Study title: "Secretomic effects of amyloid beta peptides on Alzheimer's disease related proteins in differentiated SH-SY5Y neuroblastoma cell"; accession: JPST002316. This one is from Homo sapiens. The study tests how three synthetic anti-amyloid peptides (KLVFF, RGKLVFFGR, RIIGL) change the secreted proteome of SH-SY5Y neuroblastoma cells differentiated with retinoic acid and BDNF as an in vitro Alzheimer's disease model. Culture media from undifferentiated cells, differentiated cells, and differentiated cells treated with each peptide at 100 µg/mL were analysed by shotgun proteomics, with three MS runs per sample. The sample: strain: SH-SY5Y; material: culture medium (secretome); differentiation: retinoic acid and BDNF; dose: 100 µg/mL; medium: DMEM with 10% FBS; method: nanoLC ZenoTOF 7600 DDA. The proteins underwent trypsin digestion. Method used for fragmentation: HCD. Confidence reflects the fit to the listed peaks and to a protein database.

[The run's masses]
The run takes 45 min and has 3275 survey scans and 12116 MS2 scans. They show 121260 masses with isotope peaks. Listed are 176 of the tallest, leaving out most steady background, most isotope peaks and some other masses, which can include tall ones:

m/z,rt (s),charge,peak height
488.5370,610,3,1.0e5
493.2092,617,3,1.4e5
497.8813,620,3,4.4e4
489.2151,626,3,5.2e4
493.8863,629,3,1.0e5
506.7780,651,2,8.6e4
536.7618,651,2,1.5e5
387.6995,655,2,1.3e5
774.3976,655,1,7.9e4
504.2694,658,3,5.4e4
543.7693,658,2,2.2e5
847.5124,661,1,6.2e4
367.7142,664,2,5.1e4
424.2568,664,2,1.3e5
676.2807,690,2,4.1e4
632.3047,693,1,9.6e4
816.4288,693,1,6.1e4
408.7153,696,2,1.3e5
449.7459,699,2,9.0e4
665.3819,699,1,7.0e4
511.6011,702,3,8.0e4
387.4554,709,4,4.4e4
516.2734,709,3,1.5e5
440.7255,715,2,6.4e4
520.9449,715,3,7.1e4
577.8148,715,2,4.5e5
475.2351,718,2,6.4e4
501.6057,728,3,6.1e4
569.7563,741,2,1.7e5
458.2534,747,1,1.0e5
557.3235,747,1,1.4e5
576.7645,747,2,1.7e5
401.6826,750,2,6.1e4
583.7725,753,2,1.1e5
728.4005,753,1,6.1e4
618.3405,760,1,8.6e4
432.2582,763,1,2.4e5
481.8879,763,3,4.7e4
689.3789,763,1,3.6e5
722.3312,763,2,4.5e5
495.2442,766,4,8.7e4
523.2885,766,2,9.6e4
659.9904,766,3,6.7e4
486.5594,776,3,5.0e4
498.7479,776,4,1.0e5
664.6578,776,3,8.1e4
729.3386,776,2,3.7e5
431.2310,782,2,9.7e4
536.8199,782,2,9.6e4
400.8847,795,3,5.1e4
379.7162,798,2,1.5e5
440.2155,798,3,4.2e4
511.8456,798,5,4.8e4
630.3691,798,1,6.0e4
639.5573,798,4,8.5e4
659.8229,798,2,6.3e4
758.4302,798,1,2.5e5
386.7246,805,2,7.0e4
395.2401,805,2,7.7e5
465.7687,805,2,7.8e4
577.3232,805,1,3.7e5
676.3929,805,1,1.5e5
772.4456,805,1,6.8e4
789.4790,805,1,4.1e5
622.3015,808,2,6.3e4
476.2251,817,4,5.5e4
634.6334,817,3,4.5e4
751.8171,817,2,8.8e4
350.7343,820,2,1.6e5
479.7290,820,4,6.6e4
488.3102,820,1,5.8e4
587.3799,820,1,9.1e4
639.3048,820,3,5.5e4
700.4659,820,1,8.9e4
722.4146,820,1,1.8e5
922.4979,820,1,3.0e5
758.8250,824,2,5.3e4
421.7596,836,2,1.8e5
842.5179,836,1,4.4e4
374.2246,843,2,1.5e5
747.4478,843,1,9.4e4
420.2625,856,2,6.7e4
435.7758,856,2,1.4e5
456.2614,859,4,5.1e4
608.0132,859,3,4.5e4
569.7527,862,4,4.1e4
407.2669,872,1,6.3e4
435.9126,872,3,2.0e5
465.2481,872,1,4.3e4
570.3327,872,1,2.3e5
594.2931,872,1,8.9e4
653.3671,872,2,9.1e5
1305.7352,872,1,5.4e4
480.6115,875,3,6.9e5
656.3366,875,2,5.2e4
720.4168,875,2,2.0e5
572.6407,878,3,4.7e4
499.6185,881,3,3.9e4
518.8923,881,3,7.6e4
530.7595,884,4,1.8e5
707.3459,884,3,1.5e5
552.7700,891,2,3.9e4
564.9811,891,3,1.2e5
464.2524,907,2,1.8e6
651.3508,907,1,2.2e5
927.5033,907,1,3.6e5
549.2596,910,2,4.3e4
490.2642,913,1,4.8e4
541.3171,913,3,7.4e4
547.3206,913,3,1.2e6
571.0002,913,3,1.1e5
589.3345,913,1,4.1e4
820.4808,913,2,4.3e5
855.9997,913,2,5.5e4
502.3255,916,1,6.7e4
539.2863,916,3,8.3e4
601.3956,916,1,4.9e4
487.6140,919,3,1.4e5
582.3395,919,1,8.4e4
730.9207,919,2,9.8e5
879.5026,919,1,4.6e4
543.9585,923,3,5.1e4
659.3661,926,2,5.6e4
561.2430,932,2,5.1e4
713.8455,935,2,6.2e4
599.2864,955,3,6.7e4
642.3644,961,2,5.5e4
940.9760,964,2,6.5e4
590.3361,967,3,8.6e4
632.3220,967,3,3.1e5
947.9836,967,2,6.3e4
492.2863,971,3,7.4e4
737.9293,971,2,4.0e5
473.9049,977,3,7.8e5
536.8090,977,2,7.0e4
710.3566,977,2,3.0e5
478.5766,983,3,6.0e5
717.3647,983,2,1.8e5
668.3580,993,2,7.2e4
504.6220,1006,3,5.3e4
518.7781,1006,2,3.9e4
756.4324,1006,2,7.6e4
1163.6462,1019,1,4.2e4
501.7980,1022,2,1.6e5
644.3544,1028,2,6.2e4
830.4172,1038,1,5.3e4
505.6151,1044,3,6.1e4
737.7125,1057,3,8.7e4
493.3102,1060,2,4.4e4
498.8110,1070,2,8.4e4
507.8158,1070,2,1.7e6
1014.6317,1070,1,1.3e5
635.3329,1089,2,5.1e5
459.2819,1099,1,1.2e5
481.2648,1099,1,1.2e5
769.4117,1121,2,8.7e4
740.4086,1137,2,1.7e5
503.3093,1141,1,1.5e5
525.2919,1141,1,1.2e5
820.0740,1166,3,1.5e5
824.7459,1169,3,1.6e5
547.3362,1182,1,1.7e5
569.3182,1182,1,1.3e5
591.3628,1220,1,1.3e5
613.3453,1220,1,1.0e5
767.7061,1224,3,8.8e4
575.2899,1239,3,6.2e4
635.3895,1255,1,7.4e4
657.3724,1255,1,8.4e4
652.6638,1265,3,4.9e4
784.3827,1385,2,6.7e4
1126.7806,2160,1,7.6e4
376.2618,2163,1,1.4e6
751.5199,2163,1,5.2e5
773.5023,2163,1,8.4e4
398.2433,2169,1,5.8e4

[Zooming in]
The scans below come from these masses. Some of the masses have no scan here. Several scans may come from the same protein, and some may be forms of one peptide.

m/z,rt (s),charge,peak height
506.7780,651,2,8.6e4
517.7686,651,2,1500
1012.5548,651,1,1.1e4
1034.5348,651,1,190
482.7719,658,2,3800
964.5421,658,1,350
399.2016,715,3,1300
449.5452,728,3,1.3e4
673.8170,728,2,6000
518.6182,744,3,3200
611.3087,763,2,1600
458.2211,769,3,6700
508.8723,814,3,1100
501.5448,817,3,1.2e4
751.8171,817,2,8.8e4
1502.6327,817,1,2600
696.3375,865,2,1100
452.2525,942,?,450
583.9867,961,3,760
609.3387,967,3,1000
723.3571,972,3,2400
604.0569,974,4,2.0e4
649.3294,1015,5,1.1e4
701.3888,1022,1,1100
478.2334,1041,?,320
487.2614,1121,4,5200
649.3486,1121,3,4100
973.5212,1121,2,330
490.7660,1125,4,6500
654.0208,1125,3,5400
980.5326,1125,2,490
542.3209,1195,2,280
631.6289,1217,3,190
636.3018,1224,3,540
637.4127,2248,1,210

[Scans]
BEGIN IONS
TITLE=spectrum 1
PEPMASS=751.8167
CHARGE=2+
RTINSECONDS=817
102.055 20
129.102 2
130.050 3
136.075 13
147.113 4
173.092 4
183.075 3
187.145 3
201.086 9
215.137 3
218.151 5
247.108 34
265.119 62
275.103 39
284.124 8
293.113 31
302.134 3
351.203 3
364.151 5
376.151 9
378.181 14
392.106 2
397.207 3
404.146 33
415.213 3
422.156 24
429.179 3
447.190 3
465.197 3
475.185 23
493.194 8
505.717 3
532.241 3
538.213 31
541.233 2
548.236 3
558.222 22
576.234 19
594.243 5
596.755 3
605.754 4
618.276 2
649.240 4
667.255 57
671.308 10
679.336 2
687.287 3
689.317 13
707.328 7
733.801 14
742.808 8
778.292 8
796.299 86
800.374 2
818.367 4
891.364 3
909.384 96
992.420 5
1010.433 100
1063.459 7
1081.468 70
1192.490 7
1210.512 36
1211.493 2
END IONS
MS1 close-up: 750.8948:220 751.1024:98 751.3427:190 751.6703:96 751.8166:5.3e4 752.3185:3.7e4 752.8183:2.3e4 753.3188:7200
Top candidate: EYEATLEEC(cam)C(cam)AK
ID confidence: 99%
Ions assigned: 147.11: y1; 218.15: y2; 378.18: y3; 538.21: y4; 667.26: y5; 796.30: y6; 909.38: y7; 1010.43: y8; 505.72: y8^2+; 1081.47: y9; 541.23: y9^2+; 1210.51: y10; 605.75: y10^2+; 687.29: y11^2+; 293.11: b2; 422.16: b3; 493.19: b4; 594.24: b5; 707.33: b6; 129.10: y1-H2O; 649.24: y5-H2O; 778.29: y6-H2O; 891.36: y7-H2O; 992.42: y8-H2O; 1063.46: y9-H2O; 1192.49: y10-H2O; 596.76: y10-H2O^2+; 275.10: b2-H2O; 404.15: b3-H2O; 475.19: b4-H2O; 576.23: b5-H2O; 689.32: b6-H2O; 102.06: a1; 265.12: a2; 465.20: a4; 679.34: a6; 742.81: prec-H2O^2+; 173.09: internal-AT; 183.08: internal-EA-H2O; 187.15: internal-TL-CO; 201.09: internal-EA; 215.14: internal-TL; 284.12: internal-EAT-H2O; 302.13: internal-EAT; 364.15: internal-YEA; 392.11: internal-C(cam)C(cam)A; 136.08: Y immonium

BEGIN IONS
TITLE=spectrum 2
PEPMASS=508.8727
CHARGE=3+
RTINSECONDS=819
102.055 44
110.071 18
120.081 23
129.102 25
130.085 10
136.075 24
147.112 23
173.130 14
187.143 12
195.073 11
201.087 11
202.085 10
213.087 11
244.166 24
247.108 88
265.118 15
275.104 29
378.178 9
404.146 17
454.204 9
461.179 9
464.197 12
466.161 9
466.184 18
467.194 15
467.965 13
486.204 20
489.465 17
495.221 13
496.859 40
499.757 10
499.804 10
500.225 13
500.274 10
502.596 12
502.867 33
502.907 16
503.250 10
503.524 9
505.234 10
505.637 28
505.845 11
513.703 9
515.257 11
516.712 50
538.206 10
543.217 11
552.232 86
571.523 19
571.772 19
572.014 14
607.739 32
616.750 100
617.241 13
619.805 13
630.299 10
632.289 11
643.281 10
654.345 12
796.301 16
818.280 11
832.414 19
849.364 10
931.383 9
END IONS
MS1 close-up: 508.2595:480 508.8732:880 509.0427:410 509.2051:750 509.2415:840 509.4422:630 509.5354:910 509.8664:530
Compared with scan 1, this peptide measures about 21.98 Da heavier. The peaks in common include that scan's y1, y3 and y4. Moved by the same mass, divided by the ion's charge: scan 1's y6 to 818.28, y8^2+ to 516.71, y9^2+ to 552.23, y10^2+ to 616.75.
Top candidate: EYEATLEEC(cam)C(cam)AK, carrying a sodium ion in place of a proton (+21.982 Da) at an undetermined site
ID confidence: 90%
Ions assigned: 147.11: y1; 378.18: y3; 538.21: y4; 818.28: y6; 466.18: y7^2+; 516.71: y8^2+; 552.23: y9^2+; 616.75: y10^2+; 129.10: y1-H2O; 130.09: y1-NH3; 543.22: y9-H2O^2+; 607.74: y10-H2O^2+; 275.10: b2-H2O; 404.15: b3-H2O; 102.06: a1; 265.12: a2; 502.87: prec-H2O^3+; 201.09: internal-EA; 136.08: Y immonium

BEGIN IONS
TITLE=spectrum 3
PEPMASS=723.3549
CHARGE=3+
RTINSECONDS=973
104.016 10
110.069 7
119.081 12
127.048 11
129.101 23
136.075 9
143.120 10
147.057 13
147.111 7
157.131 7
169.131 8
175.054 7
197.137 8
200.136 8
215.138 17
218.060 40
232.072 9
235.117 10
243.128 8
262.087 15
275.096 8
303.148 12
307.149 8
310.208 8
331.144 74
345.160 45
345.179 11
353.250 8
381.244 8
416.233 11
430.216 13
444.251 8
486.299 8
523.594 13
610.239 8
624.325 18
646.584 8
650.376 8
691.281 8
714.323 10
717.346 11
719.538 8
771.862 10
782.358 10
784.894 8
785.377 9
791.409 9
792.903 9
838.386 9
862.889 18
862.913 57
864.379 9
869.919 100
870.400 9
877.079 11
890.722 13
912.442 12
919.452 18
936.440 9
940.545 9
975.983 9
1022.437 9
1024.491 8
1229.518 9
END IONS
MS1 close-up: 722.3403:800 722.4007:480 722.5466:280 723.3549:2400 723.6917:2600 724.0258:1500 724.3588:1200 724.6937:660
Top candidate: C(pam)GLVPVLAENYKTEGESC(cam)K
ID confidence: 40%
Ions assigned: 147.11: y1; 307.15: y2; 862.91: y15^2+; 912.44: y16^2+; 232.07: b2; 345.16: b3; 129.10: y1-H2O; 691.28: y6-H2O; 147.06: a1; 717.35: prec-H2O^3+; 136.08: Y immonium

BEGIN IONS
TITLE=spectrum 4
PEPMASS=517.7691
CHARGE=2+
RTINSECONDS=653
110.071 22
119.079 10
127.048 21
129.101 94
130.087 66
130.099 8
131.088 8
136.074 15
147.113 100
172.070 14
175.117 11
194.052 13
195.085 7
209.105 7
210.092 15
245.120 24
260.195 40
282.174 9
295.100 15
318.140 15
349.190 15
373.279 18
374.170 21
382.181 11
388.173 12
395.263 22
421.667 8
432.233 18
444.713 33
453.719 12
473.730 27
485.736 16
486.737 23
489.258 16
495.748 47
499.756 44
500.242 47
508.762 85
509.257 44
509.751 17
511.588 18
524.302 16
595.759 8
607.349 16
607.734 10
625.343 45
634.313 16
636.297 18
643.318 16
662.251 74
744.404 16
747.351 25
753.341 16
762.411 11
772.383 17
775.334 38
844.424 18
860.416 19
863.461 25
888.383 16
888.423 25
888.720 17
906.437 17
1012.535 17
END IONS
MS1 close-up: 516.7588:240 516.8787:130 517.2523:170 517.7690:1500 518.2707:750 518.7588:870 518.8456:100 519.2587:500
Top candidate: GNTHTEILK with a sodium ion in place of a proton (+21.982 Da); the site is not settled
ID confidence: 90%
Ions assigned: 147.11: y1; 260.20: y2; 373.28: y3; 524.30: y4; 625.34: y5; 762.41: y6; 863.46: y7; 432.23: y7^2+; 489.26: y8^2+; 172.07: b2; 662.25: b6; 775.33: b7; 388.17: b7^2+; 888.42: b8; 444.71: b8^2+; 129.10: y1-H2O; 130.09: y1-NH3; 607.35: y5-H2O; 744.40: y6-H2O; 508.76: prec-H2O^2+; 509.26: prec-NH3^2+; 110.07: H immonium; 131.09: y1-NH3 13C

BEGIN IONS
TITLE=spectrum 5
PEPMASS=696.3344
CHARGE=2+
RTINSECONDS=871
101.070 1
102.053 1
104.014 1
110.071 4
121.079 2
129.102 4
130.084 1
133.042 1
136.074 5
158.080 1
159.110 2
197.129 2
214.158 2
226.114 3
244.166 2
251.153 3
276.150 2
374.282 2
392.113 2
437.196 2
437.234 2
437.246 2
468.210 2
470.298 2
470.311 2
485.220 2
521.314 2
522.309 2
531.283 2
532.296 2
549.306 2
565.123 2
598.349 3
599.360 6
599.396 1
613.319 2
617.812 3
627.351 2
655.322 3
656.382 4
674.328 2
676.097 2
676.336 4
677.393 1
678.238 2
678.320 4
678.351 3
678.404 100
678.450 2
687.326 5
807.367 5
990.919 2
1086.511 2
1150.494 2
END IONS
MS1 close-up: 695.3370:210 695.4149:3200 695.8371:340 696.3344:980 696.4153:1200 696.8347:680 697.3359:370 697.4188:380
Top candidate: unidentified

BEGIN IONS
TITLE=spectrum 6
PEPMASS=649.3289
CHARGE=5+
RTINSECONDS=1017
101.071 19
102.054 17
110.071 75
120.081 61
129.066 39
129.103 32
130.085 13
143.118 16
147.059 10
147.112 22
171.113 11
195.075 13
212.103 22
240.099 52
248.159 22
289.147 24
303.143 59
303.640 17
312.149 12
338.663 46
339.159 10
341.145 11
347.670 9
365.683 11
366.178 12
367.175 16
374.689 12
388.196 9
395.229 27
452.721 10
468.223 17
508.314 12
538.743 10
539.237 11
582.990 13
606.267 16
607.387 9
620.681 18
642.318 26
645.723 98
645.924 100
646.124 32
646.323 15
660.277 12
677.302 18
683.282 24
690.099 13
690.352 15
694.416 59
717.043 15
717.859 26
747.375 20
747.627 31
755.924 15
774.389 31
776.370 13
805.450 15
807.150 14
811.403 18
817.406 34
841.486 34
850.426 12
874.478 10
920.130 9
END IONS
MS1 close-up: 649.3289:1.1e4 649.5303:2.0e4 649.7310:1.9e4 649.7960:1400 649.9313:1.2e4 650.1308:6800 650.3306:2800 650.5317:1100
Top candidate: unassigned

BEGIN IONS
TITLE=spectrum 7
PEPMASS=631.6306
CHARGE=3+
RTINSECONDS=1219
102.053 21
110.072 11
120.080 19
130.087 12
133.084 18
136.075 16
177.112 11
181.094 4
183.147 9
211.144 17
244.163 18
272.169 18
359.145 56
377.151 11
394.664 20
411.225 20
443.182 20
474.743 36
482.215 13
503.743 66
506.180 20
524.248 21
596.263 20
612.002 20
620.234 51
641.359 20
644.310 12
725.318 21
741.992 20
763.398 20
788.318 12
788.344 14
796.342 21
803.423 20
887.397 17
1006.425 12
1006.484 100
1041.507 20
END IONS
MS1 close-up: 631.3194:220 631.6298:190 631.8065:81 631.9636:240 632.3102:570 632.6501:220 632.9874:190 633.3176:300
Top candidate: DQDFNPAVPLAENFC(cam)R
ID confidence: 99%
Ions assigned: 482.22: y3; 596.26: y4; 725.32: y5; 796.34: y6; 1006.48: y8; 503.74: y8^2+; 506.18: b4; 620.23: b5; 788.32: b7; 887.40: b8; 211.14: internal-PL; 411.23: internal-PLAE; 120.08: F immonium

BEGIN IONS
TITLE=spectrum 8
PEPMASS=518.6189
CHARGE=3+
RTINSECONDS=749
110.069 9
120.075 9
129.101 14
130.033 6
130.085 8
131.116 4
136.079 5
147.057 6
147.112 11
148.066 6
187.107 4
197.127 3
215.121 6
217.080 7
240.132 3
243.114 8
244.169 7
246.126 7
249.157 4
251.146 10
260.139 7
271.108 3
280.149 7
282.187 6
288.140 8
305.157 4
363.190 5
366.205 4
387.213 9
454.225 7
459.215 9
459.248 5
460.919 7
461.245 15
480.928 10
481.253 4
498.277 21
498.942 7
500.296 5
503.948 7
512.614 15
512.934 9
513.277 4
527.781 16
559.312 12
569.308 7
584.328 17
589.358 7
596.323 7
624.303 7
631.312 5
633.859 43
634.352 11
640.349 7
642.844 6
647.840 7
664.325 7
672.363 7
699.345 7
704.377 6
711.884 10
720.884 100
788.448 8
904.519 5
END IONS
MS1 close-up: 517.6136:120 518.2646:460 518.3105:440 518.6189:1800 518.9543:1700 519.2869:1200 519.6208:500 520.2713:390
Top candidate: LC(pam)VLHEKTPVSEK
ID confidence: 90%
Ions assigned: 147.11: y1; 363.19: y3; 559.31: y5; 788.45: y7; 459.25: y8^2+; 527.78: y9^2+; 584.33: y10^2+; 633.86: y11^2+; 720.88: y12^2+; 480.93: y12^3+; 288.14: b2; 387.21: b3; 500.30: b4; 498.28: b8^2+; 596.32: b10^2+; 704.38: b12^2+; 130.09: y1-NH3; 711.88: y12-H2O^2+; 260.14: a2; 512.61: prec-H2O^3+; 512.93: prec-NH3^3+; 187.11: internal-VS; 110.07: H immonium

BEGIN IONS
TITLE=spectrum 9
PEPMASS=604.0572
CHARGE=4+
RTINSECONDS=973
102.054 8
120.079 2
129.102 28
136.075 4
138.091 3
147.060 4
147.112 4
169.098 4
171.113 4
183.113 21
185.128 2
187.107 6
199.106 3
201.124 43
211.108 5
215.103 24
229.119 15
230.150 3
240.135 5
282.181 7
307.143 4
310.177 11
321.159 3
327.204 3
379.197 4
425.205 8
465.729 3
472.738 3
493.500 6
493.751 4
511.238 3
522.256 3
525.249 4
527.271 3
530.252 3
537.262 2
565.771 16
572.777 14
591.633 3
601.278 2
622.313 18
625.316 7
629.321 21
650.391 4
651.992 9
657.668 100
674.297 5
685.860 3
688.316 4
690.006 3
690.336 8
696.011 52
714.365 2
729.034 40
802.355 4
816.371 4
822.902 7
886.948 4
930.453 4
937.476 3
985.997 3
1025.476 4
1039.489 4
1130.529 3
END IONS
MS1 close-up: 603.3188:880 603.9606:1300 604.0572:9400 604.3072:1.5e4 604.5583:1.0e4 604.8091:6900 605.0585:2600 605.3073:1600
Top candidate: EVVDPTKC(cam)NLLAE(me)KQYGFC(cam)K
ID confidence: 50%
Other candidates: EVVDPTK(me)C(cam)NLLAEKQYGFC(cam)K, 5%
Ions assigned for the leading candidate: 147.11: y1; 307.14: y2; 511.24: y4; 674.30: y5; 802.36: y6; 930.45: y7; 465.73: y7^2+; 537.26: y8^2+; 572.78: y9^2+; 629.32: y10^2+; 685.86: y11^2+; 822.90: y13^2+; 886.95: y14^2+; 591.63: y14^3+; 937.48: y15^2+; 625.32: y15^3+; 986.00: y16^2+; 657.67: y16^3+; 696.01: y17^3+; 729.03: y18^3+; 229.12: b2; 129.10: y1-H2O; 211.11: b2-H2O; 310.18: b3-H2O; 425.21: b4-H2O; 522.26: b5-H2O; 1025.48: b9-H2O; 102.05: a1; 201.12: a2; 185.13: internal-LA; 187.11: internal-VD-CO; 215.10: internal-VD; 230.15: internal-TK; 327.20: internal-PTK; 601.28: internal-PTKC(cam)N; 714.37: internal-PTKC(cam)NL; 120.08: F immonium; 136.08: Y immonium

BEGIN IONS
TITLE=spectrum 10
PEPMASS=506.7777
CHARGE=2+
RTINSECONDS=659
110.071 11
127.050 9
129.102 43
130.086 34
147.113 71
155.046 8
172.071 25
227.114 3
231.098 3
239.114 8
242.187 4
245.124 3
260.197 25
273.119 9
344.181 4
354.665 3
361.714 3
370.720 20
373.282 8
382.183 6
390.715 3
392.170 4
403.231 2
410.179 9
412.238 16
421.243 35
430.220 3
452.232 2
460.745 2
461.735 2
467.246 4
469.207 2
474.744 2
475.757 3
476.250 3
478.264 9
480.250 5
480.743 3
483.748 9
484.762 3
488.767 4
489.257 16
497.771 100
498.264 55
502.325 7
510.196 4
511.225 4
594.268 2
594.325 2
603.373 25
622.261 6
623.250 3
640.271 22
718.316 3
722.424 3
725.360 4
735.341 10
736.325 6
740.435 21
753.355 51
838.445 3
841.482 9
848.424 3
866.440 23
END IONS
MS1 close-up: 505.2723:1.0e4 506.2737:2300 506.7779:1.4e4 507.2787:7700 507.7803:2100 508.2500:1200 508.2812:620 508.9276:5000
Against scan 4, this peptide measures about 21.98 Da lighter. Shared peaks include that scan's b2, y1, y2 and y3. Moved by the same mass: that scan's b6 to 640.27, b7 to 753.36, b8 to 866.44, y4 to 502.33, y5 to 603.37.
Top candidate: GNTHTEILK
ID confidence: 99%
Ions assigned: 147.11: y1; 260.20: y2; 373.28: y3; 502.33: y4; 603.37: y5; 740.44: y6; 370.72: y6^2+; 841.48: y7; 421.24: y7^2+; 478.26: y8^2+; 172.07: b2; 273.12: b3; 410.18: b4; 511.23: b5; 640.27: b6; 753.36: b7; 866.44: b8; 129.10: y1-H2O; 130.09: y1-NH3; 242.19: y2-H2O; 722.42: y6-H2O; 361.71: y6-H2O^2+; 412.24: y7-H2O^2+; 155.05: b2-NH3; 392.17: b4-H2O; 622.26: b6-H2O; 623.25: b6-NH3; 735.34: b7-H2O; 736.33: b7-NH3; 848.42: b8-H2O; 245.12: a3; 382.18: a4; 725.36: a7; 838.45: a8; 497.77: prec-H2O^2+; 498.26: prec-NH3^2+; 231.10: internal-TE; 239.11: internal-TH; 344.18: internal-TEI; 469.21: internal-THTE; 110.07: H immonium

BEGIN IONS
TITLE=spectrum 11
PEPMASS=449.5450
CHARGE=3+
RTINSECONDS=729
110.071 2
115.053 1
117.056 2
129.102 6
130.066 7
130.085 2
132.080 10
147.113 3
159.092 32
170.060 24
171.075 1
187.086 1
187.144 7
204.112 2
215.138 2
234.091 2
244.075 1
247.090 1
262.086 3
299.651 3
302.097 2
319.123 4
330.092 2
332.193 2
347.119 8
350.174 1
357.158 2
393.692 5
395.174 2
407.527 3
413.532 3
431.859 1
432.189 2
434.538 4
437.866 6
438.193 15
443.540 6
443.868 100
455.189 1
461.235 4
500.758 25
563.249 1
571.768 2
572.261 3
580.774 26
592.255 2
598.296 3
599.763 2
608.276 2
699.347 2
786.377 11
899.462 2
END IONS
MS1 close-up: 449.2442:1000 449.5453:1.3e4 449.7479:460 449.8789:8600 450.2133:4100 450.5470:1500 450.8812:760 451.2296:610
Top candidate: WC(cam)TISTHEANK
ID confidence: 99%
Ions assigned: 147.11: y1; 332.19: y3; 461.24: y4; 598.30: y5; 299.65: y5^2+; 699.35: y6; 350.17: y6^2+; 786.38: y7; 393.69: y7^2+; 899.46: y8; 500.76: y9^2+; 580.77: y10^2+; 347.12: b2; 129.10: y1-H2O; 130.09: y1-NH3; 571.77: y10-H2O^2+; 572.26: y10-NH3^2+; 319.12: a2; 443.54: prec-H2O^3+; 443.87: prec-NH3^3+; 187.14: internal-TI-CO; 215.14: internal-TI; 234.09: internal-C(cam)T-CO; 244.08: internal-C(cam)T-H2O; 262.09: internal-C(cam)T; 455.19: internal-STHE; 110.07: H immonium; 159.09: W immonium

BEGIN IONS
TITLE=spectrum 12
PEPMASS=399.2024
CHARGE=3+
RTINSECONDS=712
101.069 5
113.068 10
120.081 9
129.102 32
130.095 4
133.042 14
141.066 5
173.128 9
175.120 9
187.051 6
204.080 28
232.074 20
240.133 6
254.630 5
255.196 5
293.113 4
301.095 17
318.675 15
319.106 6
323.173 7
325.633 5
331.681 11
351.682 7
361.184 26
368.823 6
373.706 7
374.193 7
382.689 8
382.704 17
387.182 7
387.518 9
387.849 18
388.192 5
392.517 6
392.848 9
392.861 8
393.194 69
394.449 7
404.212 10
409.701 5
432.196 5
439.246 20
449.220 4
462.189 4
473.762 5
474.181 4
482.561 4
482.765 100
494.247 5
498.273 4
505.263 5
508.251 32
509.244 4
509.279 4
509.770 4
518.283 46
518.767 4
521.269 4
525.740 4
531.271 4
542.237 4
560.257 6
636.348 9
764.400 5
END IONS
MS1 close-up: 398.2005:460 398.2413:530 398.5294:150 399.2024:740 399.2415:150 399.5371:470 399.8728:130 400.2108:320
Top candidate: C(cam)ASLQKFGER
ID confidence: 50%
Other candidates: C(cam)ASIQKFGER, 50%
Ions assigned for the leading candidate: 175.12: y1; 361.18: y3; 508.25: y4; 254.63: y4^2+; 636.35: y5; 318.68: y5^2+; 764.40: y6; 382.70: y6^2+; 439.25: y7^2+; 482.77: y8^2+; 518.28: y9^2+; 232.07: b2; 319.11: b3; 432.20: b4; 560.26: b5; 373.71: y6-H2O^2+; 374.19: y6-NH3^2+; 473.76: y8-H2O^2+; 509.28: y9-H2O^2+; 509.77: y9-NH3^2+; 301.10: b3-H2O; 542.24: b5-H2O; 409.70: b7-NH3^2+; 133.04: a1; 204.08: a2; 393.19: prec-H2O^3+; 120.08: F immonium

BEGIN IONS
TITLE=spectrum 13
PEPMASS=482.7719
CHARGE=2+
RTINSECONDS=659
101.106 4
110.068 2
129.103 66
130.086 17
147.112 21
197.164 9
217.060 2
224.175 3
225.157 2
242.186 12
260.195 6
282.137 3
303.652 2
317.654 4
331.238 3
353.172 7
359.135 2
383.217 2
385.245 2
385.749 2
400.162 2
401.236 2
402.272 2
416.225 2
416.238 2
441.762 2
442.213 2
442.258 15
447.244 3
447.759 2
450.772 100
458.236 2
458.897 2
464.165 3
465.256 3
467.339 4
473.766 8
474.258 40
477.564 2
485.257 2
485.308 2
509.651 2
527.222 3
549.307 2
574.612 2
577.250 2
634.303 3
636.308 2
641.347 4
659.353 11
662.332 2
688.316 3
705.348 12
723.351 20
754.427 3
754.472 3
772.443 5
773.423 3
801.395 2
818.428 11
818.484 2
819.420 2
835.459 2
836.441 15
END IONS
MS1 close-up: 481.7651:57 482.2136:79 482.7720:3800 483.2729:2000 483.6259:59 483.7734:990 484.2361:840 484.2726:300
Top candidate: KLC(pam)M(ox)AALK
ID confidence: 90%
Ions assigned: 147.11: y1; 260.20: y2; 331.24: y3; 402.27: y4; 549.31: y5; 723.35: y6; 836.44: y7; 242.19: b2; 416.24: b3; 282.14: b4^2+; 634.30: b5; 317.65: b5^2+; 705.35: b6; 353.17: b6^2+; 818.43: b7; 129.10: y1-H2O; 130.09: y1-NH3; 385.25: y4-NH3; 485.31: y5-CH4SO; 659.35: y6-CH4SO; 772.44: y7-CH4SO; 819.42: y7-NH3; 224.18: b2-H2O; 225.16: b2-NH3; 641.35: b6-CH4SO; 688.32: b6-NH3; 754.43: b7-CH4SO; 801.40: b7-NH3; 101.11: a1; 450.77: prec-CH4SO^2+; 473.77: prec-H2O^2+; 474.26: prec-NH3^2+; 464.17: internal-C(pam)M(ox)AA

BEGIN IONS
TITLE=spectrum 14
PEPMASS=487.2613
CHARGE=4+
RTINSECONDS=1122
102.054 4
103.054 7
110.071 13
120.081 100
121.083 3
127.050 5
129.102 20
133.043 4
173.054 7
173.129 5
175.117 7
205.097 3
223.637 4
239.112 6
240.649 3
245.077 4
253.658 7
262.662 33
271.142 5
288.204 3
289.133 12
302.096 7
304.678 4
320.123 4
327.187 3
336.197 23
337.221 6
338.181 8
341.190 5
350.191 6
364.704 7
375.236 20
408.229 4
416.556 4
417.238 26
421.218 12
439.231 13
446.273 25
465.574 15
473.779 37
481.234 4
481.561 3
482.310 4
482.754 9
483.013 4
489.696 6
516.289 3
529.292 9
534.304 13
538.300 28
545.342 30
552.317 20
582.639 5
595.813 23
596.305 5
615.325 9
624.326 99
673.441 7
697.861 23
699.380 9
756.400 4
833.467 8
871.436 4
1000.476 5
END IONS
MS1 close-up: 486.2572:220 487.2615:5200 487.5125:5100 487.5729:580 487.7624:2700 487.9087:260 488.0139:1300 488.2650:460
Top candidate: SLHTLFGDELC(cam)KVASLR
ID confidence: 99%
Ions assigned: 175.12: y1; 288.20: y2; 375.24: y3; 446.27: y4; 223.64: y4^2+; 545.34: y5; 673.44: y6; 337.22: y6^2+; 833.47: y7; 417.24: y7^2+; 473.78: y8^2+; 538.30: y9^2+; 595.81: y10^2+; 624.33: y11^2+; 416.56: y11^3+; 697.86: y12^2+; 465.57: y12^3+; 582.64: y15^3+; 338.18: b3; 439.23: b4; 552.32: b5; 699.38: b6; 350.19: b6^2+; 756.40: b7; 871.44: b8; 1000.48: b9; 408.23: y7-H2O^2+; 529.29: y9-H2O^2+; 615.33: y11-H2O^2+; 421.22: b4-H2O; 534.30: b5-H2O; 341.19: b6-H2O^2+; 173.13: a2; 482.75: prec-H2O^4+; 173.05: internal-GD; 205.10: internal-FG; 245.08: internal-DE; 289.13: internal-C(cam)K; 302.10: internal-GDE; 320.12: internal-FGD; 102.05: E immonium; 110.07: H immonium; 120.08: F immonium; 133.04: C(cam) immonium; 121.08: F immonium 13C

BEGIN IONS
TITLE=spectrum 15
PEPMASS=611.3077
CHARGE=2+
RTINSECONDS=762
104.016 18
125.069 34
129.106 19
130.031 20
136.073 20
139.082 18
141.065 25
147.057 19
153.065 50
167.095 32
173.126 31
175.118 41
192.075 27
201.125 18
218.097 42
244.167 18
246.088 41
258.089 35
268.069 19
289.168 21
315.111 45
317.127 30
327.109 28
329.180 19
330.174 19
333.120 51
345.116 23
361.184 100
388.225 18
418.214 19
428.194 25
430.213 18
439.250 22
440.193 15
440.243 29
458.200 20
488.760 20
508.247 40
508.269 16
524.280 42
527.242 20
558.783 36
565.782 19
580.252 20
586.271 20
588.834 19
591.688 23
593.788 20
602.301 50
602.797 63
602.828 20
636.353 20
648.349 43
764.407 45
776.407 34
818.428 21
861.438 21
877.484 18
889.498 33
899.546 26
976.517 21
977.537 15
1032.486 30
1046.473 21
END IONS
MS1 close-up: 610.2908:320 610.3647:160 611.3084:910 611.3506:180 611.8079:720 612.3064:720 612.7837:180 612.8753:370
Top candidate: (+26)-C(cam)ASLQKFGER
ID confidence: 40%
Other candidates: (+26)-C(cam)ASIQKFGER, 40%
Ions assigned for the leading candidate: 175.12: y1; 361.18: y3; 508.25: y4; 636.35: y5; 764.41: y6; 877.48: y7; 439.25: y7^2+; 258.09: b2; 345.12: b3; 458.20: b4; 586.27: b5; 861.44: b7; 327.11: b3-H2O; 440.19: b4-H2O; 317.13: a3; 430.21: a4; 602.30: prec-H2O^2+; 602.80: prec-NH3^2+; 329.18: internal-SLQ

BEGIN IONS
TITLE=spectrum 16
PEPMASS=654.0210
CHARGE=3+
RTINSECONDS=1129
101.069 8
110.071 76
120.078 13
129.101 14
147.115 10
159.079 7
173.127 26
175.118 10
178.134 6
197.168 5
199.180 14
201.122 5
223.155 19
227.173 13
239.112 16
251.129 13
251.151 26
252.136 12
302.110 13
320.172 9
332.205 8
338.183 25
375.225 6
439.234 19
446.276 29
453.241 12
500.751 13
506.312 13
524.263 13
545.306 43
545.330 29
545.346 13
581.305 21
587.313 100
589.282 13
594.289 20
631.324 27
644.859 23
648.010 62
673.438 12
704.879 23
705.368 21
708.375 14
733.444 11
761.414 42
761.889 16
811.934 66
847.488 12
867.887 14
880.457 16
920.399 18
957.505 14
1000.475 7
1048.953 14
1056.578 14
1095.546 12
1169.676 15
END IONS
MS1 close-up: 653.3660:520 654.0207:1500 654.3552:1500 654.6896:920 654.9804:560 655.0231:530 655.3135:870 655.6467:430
Compared with scan 14, the neutral mass is about 14.03 Da heavier. Shared peaks include scan 14's b3, b4, b9, y1, y4, y5 and y6. Shifted by that mass, divided by the ion's charge: scan 14's y7 to 847.49, y9^2+ to 545.31, y11^2+ to 631.32, y12^2+ to 704.88, y15^3+ to 587.31.
Top candidate: SLHTLFGDELC(pam)KVASLR
ID confidence: 90%
Ions assigned: 175.12: y1; 446.28: y4; 545.35: y5; 673.44: y6; 847.49: y7; 545.31: y9^2+; 631.32: y11^2+; 704.88: y12^2+; 761.41: y13^2+; 811.93: y14^2+; 880.46: y15^2+; 587.31: y15^3+; 201.12: b2; 338.18: b3; 439.23: b4; 1000.48: b9; 320.17: b3-H2O; 1095.55: b10-H2O; 173.13: a2; 648.01: prec-H2O^3+; 159.08: internal-AS; 223.16: internal-LH-CO; 239.11: internal-HT; 251.15: internal-LH; 110.07: H immonium

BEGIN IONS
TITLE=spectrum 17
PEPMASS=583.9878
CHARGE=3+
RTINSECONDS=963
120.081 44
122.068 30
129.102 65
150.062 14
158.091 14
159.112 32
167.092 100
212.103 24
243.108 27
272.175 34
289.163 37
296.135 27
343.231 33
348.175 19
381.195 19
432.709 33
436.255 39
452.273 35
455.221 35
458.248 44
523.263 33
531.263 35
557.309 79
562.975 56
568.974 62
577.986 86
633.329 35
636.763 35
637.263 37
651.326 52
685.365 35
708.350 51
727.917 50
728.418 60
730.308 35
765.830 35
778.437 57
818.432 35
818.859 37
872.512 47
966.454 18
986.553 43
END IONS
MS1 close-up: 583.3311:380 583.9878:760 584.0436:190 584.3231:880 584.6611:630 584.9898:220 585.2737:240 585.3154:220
Top candidate: H(cam)TLNQIDSVKVWPR
ID confidence: 70%
Other candidates: (cam)-HTLNQIDSVKVWPR, 15%
Ions assigned for the leading candidate: 272.18: y2; 458.25: y3; 557.31: y4; 436.26: y7^2+; 986.55: y8; 727.92: y12^2+; 778.44: y13^2+; 296.14: b2; 523.26: b4; 651.33: b5; 966.45: b8; 158.09: y1-NH3; 167.09: a1; 577.99: prec-H2O^3+; 728.42: y12^2+ 13C

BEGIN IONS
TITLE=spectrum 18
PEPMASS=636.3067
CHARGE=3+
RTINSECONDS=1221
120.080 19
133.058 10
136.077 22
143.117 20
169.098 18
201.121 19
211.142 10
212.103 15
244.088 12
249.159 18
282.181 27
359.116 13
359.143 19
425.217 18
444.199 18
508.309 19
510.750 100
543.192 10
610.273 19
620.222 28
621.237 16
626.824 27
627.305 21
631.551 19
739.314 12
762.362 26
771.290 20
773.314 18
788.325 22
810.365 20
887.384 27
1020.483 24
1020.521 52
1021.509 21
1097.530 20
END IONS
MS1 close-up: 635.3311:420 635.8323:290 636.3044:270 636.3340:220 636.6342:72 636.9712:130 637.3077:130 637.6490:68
Top candidate: DQDFNPAVPLAENFC(cam)R(me)
ID confidence: 30%
Other candidates: DQDFNPAVPLAE(me)NFC(cam)R, 10%
Ions assigned for the leading candidate: 610.27: y4; 739.31: y5; 810.37: y6; 1020.48: y8; 510.75: y8^2+; 244.09: b2; 359.12: b3; 620.22: b5; 788.33: b7; 887.38: b8; 1097.53: b10; 771.29: b7-NH3; 169.10: internal-PA; 211.14: internal-PL; 212.10: internal-NP; 282.18: internal-PLA; 120.08: F immonium

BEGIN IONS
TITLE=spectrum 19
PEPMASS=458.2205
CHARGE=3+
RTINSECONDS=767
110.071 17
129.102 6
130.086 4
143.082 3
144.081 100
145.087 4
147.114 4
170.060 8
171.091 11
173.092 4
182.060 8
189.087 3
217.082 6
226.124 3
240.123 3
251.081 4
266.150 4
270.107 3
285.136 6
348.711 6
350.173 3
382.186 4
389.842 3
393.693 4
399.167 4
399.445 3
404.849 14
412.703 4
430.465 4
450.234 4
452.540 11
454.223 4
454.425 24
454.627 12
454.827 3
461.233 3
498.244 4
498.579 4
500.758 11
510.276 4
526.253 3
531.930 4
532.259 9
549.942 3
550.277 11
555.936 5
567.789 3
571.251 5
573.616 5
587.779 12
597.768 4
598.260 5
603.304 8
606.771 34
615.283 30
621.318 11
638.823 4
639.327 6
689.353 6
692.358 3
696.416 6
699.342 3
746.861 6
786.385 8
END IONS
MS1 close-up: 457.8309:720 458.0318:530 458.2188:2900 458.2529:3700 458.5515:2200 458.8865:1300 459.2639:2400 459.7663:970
Top candidate: (+26)-WC(cam)TISTHEANK
ID confidence: 40%
Ions assigned: 147.11: y1; 461.23: y4; 699.34: y6; 350.17: y6^2+; 786.39: y7; 393.69: y7^2+; 450.23: y8^2+; 500.76: y9^2+; 129.10: y1-H2O; 130.09: y1-NH3; 452.54: prec-NH3^3+; 110.07: H immonium

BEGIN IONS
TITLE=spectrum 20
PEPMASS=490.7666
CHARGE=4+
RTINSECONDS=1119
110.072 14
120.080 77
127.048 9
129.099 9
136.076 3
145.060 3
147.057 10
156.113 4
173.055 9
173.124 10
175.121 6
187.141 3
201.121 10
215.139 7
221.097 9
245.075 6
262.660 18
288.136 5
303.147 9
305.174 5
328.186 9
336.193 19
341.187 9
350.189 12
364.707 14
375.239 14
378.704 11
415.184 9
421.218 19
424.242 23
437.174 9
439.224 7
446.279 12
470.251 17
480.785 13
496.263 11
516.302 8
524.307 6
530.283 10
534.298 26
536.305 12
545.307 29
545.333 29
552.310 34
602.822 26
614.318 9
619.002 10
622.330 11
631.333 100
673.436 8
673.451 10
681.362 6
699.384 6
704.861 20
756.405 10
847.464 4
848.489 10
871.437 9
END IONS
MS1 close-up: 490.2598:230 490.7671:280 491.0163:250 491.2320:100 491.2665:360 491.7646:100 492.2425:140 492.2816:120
Relative to scan 14, the neutral mass is about 14.02 Da heavier. Shared peaks include that scan's b6, b6^2+, b7, b8, y1, y3, y4 and y5. Moved by the same mass, divided by the ion's charge: that scan's y7^2+ to 424.24, y8^2+ to 480.79, y9^2+ to 545.31, y10^2+ to 602.82, y11^2+ to 631.33.
Top candidate: SLHTLFGDELC(cam)K(me)VASLR
ID confidence: 75%
Other candidates: SLHTLFGDE(me)LC(cam)KVASLR, 15%
Ions assigned for the leading candidate: 175.12: y1; 375.24: y3; 446.28: y4; 545.33: y5; 424.24: y7^2+; 480.79: y8^2+; 545.31: y9^2+; 602.82: y10^2+; 631.33: y11^2+; 421.22: y11^3+; 704.86: y12^2+; 470.25: y12^3+; 201.12: b2; 439.22: b4; 552.31: b5; 699.38: b6; 350.19: b6^2+; 756.41: b7; 378.70: b7^2+; 871.44: b8; 536.31: y9-H2O^2+; 622.33: y11-H2O^2+; 534.30: b5-H2O; 681.36: b6-H2O; 341.19: b6-H2O^2+; 145.06: internal-GD-CO; 173.06: internal-GD; 215.14: internal-TL; 245.08: internal-DE; 303.15: internal-C(cam)K(me); 415.18: internal-GDEL; 110.07: H immonium; 120.08: F immonium

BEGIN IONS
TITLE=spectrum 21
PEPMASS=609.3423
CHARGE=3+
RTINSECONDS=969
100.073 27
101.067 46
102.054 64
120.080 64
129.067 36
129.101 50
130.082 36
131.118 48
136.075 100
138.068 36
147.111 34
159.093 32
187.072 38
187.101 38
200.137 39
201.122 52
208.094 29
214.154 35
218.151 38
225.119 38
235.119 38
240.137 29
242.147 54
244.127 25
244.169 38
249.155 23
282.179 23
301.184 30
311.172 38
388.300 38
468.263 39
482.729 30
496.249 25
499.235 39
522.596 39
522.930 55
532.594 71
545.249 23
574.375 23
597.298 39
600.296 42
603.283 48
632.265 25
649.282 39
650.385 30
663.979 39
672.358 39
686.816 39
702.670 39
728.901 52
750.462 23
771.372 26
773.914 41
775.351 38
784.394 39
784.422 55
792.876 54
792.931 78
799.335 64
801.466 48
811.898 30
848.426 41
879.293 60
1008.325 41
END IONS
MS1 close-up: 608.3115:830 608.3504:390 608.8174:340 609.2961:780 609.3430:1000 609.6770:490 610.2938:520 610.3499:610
Top candidate: LQQLEDK(cam)LNNELLAK
ID confidence: 15%
Other candidates: LQQLE(cam)DKLNNELLAK, 10%; LQQLED(cam)KLNNELLAK, 5%; LQQLEDKLNNE(cam)LLAK, 5%
Ions assigned for the leading candidate: 147.11: y1; 218.15: y2; 672.36: y11^2+; 728.90: y12^2+; 792.93: y13^2+; 242.15: b2; 129.10: y1-H2O; 200.14: y2-H2O; 201.12: y2-NH3; 784.42: y7-NH3; 225.12: b2-NH3; 214.15: a2; 102.05: E immonium

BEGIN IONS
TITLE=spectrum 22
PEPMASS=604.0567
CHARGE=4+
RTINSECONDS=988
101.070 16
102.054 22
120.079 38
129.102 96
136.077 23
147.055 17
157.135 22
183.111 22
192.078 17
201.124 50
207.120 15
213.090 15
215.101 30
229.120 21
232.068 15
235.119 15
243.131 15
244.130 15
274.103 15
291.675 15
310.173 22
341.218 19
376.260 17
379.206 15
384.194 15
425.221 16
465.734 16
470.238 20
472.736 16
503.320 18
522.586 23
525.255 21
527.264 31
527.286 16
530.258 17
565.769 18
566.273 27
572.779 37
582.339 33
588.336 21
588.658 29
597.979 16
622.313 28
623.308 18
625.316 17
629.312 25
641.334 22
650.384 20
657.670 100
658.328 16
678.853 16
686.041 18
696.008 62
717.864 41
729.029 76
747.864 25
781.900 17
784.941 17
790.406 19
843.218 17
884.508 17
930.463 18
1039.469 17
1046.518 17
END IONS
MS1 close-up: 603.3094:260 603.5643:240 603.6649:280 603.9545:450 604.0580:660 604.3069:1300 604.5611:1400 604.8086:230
Top candidate: no confident match

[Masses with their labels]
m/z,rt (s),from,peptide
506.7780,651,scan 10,GNTHTEILK
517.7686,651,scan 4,"GNTHTEILK and a sodium ion in place of a proton (+21.982 Da), position not fixed by the fragments"
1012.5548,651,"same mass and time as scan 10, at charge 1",GNTHTEILK
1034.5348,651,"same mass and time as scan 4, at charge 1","GNTHTEILK and a sodium ion in place of a proton (+21.982 Da), position not fixed by the fragments"
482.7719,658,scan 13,KLC(pam)M(ox)AALK
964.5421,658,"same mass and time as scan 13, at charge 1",KLC(pam)M(ox)AALK
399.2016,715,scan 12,C(cam)ASLQKFGER (I or L uncertain)
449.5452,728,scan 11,WC(cam)TISTHEANK
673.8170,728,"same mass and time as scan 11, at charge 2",WC(cam)TISTHEANK
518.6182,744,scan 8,LC(pam)VLHEKTPVSEK
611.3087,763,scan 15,(+26)-C(cam)ASLQKFGER (only a guess)
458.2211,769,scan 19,(+26)-WC(cam)TISTHEANK (only a guess)
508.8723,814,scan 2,EYEATLEEC(cam)C(cam)AK + a sodium ion in place of a proton (+21.982 Da) (site open)
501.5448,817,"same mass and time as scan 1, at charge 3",EYEATLEEC(cam)C(cam)AK
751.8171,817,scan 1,EYEATLEEC(cam)C(cam)AK
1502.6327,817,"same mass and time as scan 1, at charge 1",EYEATLEEC(cam)C(cam)AK
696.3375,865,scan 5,not assigned
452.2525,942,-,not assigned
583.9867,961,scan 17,H(cam)TLNQIDSVKVWPR (site uncertain)
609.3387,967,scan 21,LQQLEDK(cam)LNNELLAK (only a guess)
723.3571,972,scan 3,C(pam)GLVPVLAENYKTEGESC(cam)K (only a guess)
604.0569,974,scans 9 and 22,EVVDPTKC(cam)NLLAE(me)KQYGFC(cam)K (uncertain)
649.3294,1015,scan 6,not assigned
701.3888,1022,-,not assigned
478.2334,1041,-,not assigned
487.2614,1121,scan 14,SLHTLFGDELC(cam)KVASLR
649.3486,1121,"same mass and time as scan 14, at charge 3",SLHTLFGDELC(cam)KVASLR
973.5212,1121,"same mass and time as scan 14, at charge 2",SLHTLFGDELC(cam)KVASLR
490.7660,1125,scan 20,SLHTLFGDELC(cam)K(me)VASLR (site uncertain)
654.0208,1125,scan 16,SLHTLFGDELC(pam)KVASLR
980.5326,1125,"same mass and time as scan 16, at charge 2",SLHTLFGDELC(pam)KVASLR
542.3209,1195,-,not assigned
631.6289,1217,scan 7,DQDFNPAVPLAENFC(cam)R
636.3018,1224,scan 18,DQDFNPAVPLAENFC(cam)R(me) (only a guess)
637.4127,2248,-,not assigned